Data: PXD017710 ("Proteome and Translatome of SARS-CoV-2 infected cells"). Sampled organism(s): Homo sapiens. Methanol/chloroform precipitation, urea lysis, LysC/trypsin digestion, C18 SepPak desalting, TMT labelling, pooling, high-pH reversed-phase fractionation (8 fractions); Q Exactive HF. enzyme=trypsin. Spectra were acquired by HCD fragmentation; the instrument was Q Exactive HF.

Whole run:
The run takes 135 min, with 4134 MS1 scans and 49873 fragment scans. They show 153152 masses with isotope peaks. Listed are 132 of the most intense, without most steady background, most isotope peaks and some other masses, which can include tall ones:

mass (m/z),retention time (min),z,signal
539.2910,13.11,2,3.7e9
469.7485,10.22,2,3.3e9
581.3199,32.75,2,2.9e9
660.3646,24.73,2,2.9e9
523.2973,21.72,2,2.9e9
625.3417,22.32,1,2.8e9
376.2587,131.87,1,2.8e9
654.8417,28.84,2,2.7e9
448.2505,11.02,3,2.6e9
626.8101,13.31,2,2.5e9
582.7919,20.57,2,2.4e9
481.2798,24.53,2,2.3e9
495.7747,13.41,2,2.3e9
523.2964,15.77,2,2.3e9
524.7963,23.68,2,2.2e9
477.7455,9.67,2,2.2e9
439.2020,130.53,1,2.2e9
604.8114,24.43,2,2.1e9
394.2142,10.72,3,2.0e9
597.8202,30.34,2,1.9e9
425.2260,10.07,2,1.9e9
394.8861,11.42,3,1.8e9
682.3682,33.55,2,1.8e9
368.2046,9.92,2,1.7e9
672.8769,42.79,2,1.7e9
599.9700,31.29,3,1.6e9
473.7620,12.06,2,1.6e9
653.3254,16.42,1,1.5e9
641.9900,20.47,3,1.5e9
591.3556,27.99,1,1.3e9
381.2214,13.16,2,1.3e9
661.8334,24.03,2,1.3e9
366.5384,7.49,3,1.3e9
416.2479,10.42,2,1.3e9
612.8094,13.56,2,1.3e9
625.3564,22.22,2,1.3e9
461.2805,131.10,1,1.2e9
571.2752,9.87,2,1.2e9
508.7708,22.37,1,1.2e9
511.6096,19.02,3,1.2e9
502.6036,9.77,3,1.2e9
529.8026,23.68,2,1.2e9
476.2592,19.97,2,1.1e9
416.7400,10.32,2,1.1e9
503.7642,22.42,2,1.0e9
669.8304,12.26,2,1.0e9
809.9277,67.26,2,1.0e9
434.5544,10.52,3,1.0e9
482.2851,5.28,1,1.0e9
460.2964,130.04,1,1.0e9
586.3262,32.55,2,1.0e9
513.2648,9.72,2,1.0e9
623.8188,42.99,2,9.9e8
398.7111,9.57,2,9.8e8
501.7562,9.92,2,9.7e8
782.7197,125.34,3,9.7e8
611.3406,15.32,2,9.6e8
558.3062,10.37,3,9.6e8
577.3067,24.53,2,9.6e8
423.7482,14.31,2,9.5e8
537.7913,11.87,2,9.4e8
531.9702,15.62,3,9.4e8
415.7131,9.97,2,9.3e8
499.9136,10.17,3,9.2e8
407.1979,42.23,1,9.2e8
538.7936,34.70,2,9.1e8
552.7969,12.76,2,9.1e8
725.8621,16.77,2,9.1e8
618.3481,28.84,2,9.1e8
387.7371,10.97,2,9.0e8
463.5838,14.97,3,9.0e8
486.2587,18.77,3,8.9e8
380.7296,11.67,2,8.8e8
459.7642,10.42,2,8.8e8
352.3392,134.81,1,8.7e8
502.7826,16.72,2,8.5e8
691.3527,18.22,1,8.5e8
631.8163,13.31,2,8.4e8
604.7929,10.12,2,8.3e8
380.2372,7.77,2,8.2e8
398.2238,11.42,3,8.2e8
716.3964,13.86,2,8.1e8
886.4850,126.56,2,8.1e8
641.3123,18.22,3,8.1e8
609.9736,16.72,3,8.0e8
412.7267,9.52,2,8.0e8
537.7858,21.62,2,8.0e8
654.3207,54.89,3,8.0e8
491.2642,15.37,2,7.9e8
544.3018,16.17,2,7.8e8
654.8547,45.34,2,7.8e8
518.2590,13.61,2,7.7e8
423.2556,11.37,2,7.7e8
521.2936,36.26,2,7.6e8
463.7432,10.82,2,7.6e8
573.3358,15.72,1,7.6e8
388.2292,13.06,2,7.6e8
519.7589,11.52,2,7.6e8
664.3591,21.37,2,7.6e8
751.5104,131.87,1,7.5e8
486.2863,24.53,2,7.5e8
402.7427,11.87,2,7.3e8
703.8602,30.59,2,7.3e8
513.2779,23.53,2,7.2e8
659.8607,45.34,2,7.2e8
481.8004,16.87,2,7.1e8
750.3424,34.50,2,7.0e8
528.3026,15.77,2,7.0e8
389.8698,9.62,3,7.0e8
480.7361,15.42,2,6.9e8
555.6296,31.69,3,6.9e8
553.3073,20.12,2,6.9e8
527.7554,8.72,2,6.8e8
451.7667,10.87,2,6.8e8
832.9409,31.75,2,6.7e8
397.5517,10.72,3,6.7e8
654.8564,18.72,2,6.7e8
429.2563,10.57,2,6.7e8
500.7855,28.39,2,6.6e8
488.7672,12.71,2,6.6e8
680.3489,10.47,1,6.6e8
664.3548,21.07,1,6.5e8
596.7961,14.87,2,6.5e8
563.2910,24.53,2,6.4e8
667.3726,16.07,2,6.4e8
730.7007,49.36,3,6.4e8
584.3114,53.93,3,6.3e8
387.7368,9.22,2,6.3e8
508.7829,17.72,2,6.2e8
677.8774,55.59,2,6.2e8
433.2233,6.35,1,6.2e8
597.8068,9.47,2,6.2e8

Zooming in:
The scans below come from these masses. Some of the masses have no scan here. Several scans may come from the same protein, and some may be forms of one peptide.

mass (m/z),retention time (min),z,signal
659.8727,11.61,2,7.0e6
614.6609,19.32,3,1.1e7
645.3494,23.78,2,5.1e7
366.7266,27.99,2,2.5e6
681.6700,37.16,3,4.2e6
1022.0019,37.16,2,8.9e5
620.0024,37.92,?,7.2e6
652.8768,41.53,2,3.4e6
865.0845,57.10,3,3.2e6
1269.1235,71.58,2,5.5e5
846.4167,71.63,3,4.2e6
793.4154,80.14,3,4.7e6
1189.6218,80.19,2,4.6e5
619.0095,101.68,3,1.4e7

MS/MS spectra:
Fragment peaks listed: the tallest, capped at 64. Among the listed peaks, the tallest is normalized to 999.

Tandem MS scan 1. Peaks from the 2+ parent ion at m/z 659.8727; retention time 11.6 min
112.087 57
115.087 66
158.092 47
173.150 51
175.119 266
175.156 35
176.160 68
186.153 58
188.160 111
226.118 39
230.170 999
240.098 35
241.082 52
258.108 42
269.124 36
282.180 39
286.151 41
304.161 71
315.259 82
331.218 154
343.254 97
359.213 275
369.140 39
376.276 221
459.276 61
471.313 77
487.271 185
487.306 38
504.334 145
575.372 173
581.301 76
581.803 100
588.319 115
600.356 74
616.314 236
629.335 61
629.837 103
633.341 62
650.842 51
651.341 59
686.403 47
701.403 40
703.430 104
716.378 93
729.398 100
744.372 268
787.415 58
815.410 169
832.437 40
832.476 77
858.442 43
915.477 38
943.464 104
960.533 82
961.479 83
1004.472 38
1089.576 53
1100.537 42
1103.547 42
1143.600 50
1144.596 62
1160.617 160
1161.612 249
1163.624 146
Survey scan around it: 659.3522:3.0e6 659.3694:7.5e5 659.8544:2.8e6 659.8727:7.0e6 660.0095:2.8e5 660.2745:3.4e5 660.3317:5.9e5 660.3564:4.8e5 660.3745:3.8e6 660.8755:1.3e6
Putative peptide: (+229.16)-EQEQAQK(+229.16), high
Marked peaks: 376.276 = y1, 504.334 = y2, 575.372 = y3, 703.430 = y4, 832.476 = y5, 960.533 = y6, 359.213 = b1, 487.271 = b2, 616.314 = b3, 744.372 = b4, 815.410 = b5, 943.464 = b6, 487.306 = y2-NH3, 686.403 = y4-NH3, 331.218 = a1, 459.276 = a2, 588.319 = a3, 716.378 = a4, 787.415 = a5, 915.477 = a6, 230.170 = whole tag

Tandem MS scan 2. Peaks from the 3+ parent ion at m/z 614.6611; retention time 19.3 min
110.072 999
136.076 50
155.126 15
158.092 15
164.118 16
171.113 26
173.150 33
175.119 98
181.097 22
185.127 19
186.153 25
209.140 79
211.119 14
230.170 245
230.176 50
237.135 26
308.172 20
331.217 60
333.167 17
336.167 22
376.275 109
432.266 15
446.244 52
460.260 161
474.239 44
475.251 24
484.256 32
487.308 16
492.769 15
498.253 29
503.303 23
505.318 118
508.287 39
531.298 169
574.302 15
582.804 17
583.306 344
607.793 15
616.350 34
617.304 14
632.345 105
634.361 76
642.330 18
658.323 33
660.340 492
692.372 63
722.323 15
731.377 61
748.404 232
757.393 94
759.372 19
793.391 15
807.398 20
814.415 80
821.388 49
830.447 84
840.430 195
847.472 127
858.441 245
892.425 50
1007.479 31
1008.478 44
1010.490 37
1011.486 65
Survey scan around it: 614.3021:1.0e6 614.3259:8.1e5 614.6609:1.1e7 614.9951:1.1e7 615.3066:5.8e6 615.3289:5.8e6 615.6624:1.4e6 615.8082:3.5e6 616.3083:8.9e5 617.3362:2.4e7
Putative peptide: (+229.16)-TEAEPTHVNEEK(+229.16), high
Marked peaks: 376.275 = y1, 505.318 = y2, 634.361 = y3, 748.404 = y4, 847.472 = y5, 492.769 = y6++, 331.217 = b1, 460.260 = b2, 531.298 = b3, 660.340 = b4, 757.393 = b5, 858.441 = b6, 498.253 = b7++, 487.308 = y2-H2O, 616.350 = y3-H2O, 731.377 = y4-NH3, 830.447 = y5-NH3, 484.256 = y6-NH3++, 583.306 = y8-NH3++, 642.330 = b4-H2O, 840.430 = b6-H2O, 432.266 = a2, 503.303 = a3, 632.345 = a4, 209.140 = internal-HV-CO, 237.135 = internal-HV, 336.167 = internal-PTH, 110.072 = H immonium, 230.170 = whole tag

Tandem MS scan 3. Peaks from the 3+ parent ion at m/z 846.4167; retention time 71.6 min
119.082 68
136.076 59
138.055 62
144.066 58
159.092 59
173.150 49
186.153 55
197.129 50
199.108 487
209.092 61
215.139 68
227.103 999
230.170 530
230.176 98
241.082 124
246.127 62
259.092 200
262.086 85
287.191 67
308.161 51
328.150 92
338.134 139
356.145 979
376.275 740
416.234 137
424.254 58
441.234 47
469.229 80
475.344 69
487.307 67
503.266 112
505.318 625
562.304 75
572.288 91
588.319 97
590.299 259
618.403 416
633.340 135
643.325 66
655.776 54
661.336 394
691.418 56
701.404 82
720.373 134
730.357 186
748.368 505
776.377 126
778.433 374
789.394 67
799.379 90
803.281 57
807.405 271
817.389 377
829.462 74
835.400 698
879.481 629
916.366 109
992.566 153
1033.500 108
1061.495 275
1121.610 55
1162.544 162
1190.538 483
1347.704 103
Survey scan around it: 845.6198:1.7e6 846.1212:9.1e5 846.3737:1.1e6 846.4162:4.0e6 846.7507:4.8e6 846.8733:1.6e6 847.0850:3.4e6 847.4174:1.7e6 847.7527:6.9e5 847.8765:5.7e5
Putative peptide: (+229.16)-GESSASSPEEPEEITC(+57.02)LEK(+229.16), high
Marked peaks: 376.275 = y1, 505.318 = y2, 618.403 = y3, 778.433 = y4, 879.481 = y5, 992.566 = y6, 1121.610 = y7, 1347.704 = y9, 287.191 = b1, 416.234 = b2, 503.266 = b3, 590.299 = b4, 661.336 = b5, 748.368 = b6, 835.400 = b7, 1061.495 = b9, 1190.538 = b10, 487.307 = y2-H2O, 572.288 = b4-H2O, 643.325 = b5-H2O, 730.357 = b6-H2O, 817.389 = b7-H2O, 562.304 = a4, 633.340 = a5, 720.373 = a6, 807.405 = a7, 1033.500 = a9, 1162.544 = a10, 197.129 = internal-IT-H2O, 199.108 = internal-PE-CO, 209.092 = internal-PE-H2O, 215.139 = internal-IT, 227.103 = internal-PE, 241.082 = internal-EE-H2O, 259.092 = internal-EE, 262.086 = internal-TC(+57.02), 338.134 = internal-PEE-H2O, 356.145 = internal-PEE, 469.229 = internal-PEEI, 230.170 = whole tag

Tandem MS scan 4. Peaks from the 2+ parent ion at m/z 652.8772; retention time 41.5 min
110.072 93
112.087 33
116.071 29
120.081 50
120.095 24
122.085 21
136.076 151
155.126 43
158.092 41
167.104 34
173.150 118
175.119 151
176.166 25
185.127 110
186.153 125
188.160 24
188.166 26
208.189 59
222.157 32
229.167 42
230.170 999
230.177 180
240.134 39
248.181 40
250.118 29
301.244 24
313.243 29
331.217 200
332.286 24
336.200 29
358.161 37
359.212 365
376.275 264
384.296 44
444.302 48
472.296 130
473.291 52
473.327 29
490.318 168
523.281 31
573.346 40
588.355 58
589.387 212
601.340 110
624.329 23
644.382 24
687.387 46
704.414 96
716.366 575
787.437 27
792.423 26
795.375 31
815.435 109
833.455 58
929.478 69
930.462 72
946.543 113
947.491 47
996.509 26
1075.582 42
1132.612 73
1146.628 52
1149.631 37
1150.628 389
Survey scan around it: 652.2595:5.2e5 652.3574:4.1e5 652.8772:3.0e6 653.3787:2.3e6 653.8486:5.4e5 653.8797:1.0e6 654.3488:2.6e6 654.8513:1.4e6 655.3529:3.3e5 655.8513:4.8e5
Putative peptide: (+229.16)-ELEDVNK(+229.16), high
Marked peaks: 376.275 = y1, 490.318 = y2, 589.387 = y3, 704.414 = y4, 833.455 = y5, 946.543 = y6, 359.212 = b1, 472.296 = b2, 601.340 = b3, 716.366 = b4, 815.435 = b5, 929.478 = b6, 473.291 = y2-NH3, 687.387 = y4-NH3, 331.217 = a1, 444.302 = a2, 573.346 = a3, 787.437 = a5, 358.161 = internal-LED, 230.170 = whole tag

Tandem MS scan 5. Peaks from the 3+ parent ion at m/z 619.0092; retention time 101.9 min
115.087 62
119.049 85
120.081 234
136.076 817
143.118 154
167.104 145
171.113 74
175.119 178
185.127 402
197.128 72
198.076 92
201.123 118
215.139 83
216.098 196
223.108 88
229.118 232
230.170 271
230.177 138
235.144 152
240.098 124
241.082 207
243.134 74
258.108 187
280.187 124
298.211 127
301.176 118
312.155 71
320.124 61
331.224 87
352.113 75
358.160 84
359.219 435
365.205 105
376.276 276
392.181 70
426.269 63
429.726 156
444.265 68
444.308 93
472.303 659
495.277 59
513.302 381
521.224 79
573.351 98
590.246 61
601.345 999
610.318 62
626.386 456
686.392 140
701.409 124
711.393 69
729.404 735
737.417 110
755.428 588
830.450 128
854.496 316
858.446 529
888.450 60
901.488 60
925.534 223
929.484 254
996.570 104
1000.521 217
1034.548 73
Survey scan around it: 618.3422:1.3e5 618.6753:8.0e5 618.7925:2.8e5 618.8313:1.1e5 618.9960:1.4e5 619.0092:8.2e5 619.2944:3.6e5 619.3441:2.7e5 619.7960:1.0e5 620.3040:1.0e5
Putative peptide: unknown

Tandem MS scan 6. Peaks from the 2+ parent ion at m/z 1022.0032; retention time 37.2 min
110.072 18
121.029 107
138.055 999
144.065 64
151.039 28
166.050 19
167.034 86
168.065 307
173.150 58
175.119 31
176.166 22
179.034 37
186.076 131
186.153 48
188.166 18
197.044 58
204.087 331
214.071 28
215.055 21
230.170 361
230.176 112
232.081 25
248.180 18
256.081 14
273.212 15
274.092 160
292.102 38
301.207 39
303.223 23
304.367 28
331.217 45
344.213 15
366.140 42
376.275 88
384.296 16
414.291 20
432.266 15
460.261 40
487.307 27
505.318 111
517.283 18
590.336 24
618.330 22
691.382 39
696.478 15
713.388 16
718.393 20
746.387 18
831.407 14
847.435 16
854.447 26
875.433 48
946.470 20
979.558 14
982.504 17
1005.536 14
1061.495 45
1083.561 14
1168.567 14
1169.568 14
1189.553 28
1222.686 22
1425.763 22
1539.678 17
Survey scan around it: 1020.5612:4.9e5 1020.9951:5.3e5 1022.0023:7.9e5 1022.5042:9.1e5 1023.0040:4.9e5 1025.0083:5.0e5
Putative peptide: (+229.16)-TEGTQEADQYADEK(+229.16), high
Marked peaks: 376.275 = y1, 505.318 = y2, 691.382 = y4, 854.447 = y5, 982.504 = y6, 1168.567 = y8, 331.217 = b1, 460.261 = b2, 517.283 = b3, 618.330 = b4, 746.387 = b5, 875.433 = b6, 946.470 = b7, 1061.495 = b8, 1189.553 = b9, 487.307 = y2-H2O, 303.223 = a1, 432.266 = a2, 590.336 = a4, 718.393 = a5, 847.435 = a6, 230.170 = whole tag, 1169.568 = y8 isotope

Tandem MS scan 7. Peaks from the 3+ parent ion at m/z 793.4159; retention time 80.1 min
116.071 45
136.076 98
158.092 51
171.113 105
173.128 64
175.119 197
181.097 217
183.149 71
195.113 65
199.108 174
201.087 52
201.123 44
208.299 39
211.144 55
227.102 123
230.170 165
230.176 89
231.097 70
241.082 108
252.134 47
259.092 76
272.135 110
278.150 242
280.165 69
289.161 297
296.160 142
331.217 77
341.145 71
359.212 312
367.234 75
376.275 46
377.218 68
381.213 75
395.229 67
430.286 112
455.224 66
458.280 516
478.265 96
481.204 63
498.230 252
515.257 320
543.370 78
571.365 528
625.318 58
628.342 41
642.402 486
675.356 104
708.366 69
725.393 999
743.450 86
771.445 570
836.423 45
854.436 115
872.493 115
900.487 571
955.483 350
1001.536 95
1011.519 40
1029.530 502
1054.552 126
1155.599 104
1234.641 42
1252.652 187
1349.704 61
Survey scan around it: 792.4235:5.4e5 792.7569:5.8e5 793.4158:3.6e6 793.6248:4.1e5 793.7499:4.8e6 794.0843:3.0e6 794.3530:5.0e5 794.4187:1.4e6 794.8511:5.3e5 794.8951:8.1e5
Putative peptide: (+229.16)-EVIAEEEPPTVTEPLPENR, high
Marked peaks: 175.119 = y1, 289.161 = y2, 515.257 = y4, 628.342 = y5, 725.393 = y6, 854.436 = y7, 955.483 = y8, 1054.552 = y9, 1155.599 = y10, 1252.652 = y11, 1349.704 = y12, 675.356 = y12++, 359.212 = b1, 458.280 = b2, 571.365 = b3, 642.402 = b4, 771.445 = b5, 900.487 = b6, 1029.530 = b7, 158.092 = y1-NH3, 272.135 = y2-NH3, 498.230 = y4-NH3, 708.366 = y6-NH3, 836.423 = y7-H2O, 1234.641 = y11-H2O, 1011.519 = b7-H2O, 331.217 = a1, 430.286 = a2, 543.370 = a3, 743.450 = a5, 872.493 = a6, 1001.536 = a7, 171.113 = internal-PT-CO, 173.128 = internal-TV-CO, 181.097 = internal-PT-H2O, 183.149 = internal-PL-CO, 195.113 = internal-PP, 199.108 = internal-PT, 201.087 = internal-AE, 201.123 = internal-TV, 211.144 = internal-PL, 227.102 = internal-EP, 231.097 = internal-TE, 241.082 = internal-EE-H2O, 259.092 = internal-EE, 278.150 = internal-PPT-H2O, 296.160 = internal-PPT, 341.145 = internal-PEN, 395.229 = internal-PPTV, 625.318 = internal-PPTVTE, 230.170 = whole tag

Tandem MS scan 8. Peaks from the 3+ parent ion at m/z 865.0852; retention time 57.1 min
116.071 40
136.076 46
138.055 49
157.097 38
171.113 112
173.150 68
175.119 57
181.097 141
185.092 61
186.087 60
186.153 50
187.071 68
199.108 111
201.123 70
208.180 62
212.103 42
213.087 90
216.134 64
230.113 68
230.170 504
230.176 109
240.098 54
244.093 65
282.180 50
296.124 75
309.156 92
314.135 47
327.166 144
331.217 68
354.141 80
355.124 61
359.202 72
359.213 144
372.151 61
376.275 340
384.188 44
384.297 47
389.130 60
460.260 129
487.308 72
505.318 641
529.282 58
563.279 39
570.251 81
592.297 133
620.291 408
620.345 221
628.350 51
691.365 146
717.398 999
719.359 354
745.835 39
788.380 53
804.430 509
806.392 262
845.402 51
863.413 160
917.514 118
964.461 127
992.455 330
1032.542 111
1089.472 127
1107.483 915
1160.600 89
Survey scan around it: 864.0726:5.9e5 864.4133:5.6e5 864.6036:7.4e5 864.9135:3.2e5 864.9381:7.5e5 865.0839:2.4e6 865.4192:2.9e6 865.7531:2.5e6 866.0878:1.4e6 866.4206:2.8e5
Putative peptide: (+229.16)-ETC(+57.02)VSGEDPTQGADLSPDEK(+229.16), high
Marked peaks: 376.275 = y1, 505.318 = y2, 620.345 = y3, 717.398 = y4, 359.202 = y4++, 804.430 = y5, 917.514 = y6, 1032.542 = y7, 1160.600 = y9, 359.213 = b1, 460.260 = b2, 620.291 = b3, 719.359 = b4, 806.392 = b5, 863.413 = b6, 992.455 = b7, 1107.483 = b8, 487.308 = y2-H2O, 788.380 = b5-H2O, 845.402 = b6-H2O, 1089.472 = b8-H2O, 331.217 = a1, 592.297 = a3, 691.365 = a4, 964.461 = a7, 157.097 = internal-SP-CO, 171.113 = internal-PT-CO, 181.097 = internal-PT-H2O, 185.092 = internal-SP, 186.087 = internal-QG, 187.071 = internal-GE, 199.108 = internal-PT, 201.123 = internal-LS, 212.103 = internal-TQ-H2O, 213.087 = internal-DP, 230.113 = internal-TQ, 244.093 = internal-GAD, 296.124 = internal-DPT-H2O, 309.156 = internal-PTQ-H2O, 314.135 = internal-DPT, 327.166 = internal-PTQ, 372.151 = internal-QGAD, 384.188 = internal-PTQG, 389.130 = internal-SGED, 570.251 = internal-PTQGAD, 230.170 = whole tag

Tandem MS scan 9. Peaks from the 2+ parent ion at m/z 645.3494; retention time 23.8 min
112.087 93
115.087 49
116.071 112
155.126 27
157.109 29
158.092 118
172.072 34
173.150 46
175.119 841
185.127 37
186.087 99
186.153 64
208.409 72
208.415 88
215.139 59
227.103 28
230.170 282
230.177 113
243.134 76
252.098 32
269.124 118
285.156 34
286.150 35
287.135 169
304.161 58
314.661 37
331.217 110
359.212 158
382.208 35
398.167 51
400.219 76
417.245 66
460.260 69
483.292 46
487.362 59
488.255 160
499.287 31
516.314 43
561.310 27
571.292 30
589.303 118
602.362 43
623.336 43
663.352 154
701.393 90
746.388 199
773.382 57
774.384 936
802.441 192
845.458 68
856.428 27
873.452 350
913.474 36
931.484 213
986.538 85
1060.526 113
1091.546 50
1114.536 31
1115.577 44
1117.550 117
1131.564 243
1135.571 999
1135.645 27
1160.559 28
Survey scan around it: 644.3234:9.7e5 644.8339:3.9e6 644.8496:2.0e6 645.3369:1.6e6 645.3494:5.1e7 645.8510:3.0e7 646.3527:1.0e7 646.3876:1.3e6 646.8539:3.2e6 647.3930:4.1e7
Putative peptide: (+229.16)-EETGQVLER, high
Marked peaks: 175.119 = y1, 304.161 = y2, 417.245 = y3, 516.314 = y4, 701.393 = y6, 802.441 = y7, 931.484 = y8, 359.212 = b1, 488.255 = b2, 589.303 = b3, 774.384 = b5, 873.452 = b6, 986.538 = b7, 1115.577 = b8, 157.109 = y1-H2O, 158.092 = y1-NH3, 286.150 = y2-H2O, 287.135 = y2-NH3, 400.219 = y3-NH3, 499.287 = y4-NH3, 913.474 = y8-H2O, 571.292 = b3-H2O, 856.428 = b6-NH3, 331.217 = a1, 460.260 = a2, 561.310 = a3, 746.388 = a5, 845.458 = a6, 186.087 = internal-GQ, 215.139 = internal-LE-CO, 243.134 = internal-LE, 285.156 = internal-GQV, 112.087 = R-NH3 immonium, 230.170 = whole tag

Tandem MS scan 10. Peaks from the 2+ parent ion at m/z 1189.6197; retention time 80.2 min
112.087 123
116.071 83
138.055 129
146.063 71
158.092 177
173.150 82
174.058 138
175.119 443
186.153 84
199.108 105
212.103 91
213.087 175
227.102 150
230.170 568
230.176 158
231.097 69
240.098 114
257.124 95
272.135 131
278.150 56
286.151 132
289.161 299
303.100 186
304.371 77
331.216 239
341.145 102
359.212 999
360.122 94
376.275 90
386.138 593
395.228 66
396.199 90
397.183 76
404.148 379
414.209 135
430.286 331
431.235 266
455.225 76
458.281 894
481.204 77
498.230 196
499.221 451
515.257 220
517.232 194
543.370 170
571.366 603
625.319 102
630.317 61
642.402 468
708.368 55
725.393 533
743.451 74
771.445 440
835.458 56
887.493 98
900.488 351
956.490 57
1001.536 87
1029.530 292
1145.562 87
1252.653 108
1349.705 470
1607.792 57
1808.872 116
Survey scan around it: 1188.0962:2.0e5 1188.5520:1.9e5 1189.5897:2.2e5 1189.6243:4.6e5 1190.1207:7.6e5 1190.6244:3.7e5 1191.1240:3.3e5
The same neutral mass as scan 7, in a different charge state and at about the same time. The peaks in common include scan 7's b6, b7, y1, y2, y4, y6, y11 and y12.
Putative peptide: (+229.16)-EVIAEEEPPTVTEPLPENR, high
Marked peaks: 175.119 = y1, 289.161 = y2, 515.257 = y4, 725.393 = y6, 1252.653 = y11, 1349.705 = y12, 1607.792 = y14, 359.212 = b1, 458.281 = b2, 571.366 = b3, 642.402 = b4, 771.445 = b5, 900.488 = b6, 1029.530 = b7, 158.092 = y1-NH3, 272.135 = y2-NH3, 498.230 = y4-NH3, 708.368 = y6-NH3, 331.216 = a1, 430.286 = a2, 543.370 = a3, 743.451 = a5, 1001.536 = a7, 199.108 = internal-PT, 213.087 = internal-TE-H2O, 227.102 = internal-EP, 231.097 = internal-TE, 341.145 = internal-PEN, 395.228 = internal-PPTV, 625.319 = internal-PPTVTE, 112.087 = R-NH3 immonium, 230.170 = whole tag

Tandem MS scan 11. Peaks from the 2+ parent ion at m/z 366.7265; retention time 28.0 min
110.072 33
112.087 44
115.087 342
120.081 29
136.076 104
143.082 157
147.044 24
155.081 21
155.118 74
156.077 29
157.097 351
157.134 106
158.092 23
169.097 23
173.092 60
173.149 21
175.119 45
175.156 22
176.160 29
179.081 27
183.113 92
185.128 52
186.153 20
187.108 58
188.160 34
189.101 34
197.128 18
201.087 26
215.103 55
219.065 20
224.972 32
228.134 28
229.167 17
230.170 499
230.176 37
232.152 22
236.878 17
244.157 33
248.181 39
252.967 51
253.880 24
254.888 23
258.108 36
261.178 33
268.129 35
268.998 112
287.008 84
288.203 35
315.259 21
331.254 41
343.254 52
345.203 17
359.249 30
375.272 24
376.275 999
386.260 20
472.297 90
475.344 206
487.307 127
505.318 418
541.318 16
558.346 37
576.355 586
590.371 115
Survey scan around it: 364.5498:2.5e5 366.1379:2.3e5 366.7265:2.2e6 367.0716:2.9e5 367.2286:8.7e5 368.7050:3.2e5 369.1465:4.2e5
Putative peptide: unassigned

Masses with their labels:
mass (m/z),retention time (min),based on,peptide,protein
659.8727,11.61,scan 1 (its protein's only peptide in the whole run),(+229.16)-EQEQAQK(+229.16),SCYL2 (rests on one peptide)
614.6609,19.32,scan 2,(+229.16)-TEAEPTHVNEEK(+229.16),AKAP12
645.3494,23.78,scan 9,(+229.16)-EETGQVLER,MCAM
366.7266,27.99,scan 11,no label,-
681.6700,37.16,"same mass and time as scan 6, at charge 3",(+229.16)-TEGTQEADQYADEK(+229.16),AKAP12
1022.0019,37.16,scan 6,(+229.16)-TEGTQEADQYADEK(+229.16),AKAP12
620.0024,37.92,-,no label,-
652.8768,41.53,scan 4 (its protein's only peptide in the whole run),(+229.16)-ELEDVNK(+229.16),PDE4D (or a close relative) (rests on one peptide)
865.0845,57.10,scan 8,(+229.16)-ETC(+57.02)VSGEDPTQGADLSPDEK(+229.16),AKAP12
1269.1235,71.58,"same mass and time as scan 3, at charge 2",(+229.16)-GESSASSPEEPEEITC(+57.02)LEK(+229.16),AKAP12
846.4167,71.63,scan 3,(+229.16)-GESSASSPEEPEEITC(+57.02)LEK(+229.16),AKAP12
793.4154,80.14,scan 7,(+229.16)-EVIAEEEPPTVTEPLPENR,AKAP12
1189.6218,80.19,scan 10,(+229.16)-EVIAEEEPPTVTEPLPENR,AKAP12
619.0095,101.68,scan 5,no label,-

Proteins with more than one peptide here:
- Scans 2, 3, 6, 7, 8 and 10: 5 peptides of A-kinase anchor protein 12 (AKAP12, Q02952). These scans cover residues 468-487, 563-581, 940-958, 1261-1274 and 1346-1357 of its 1782 residues.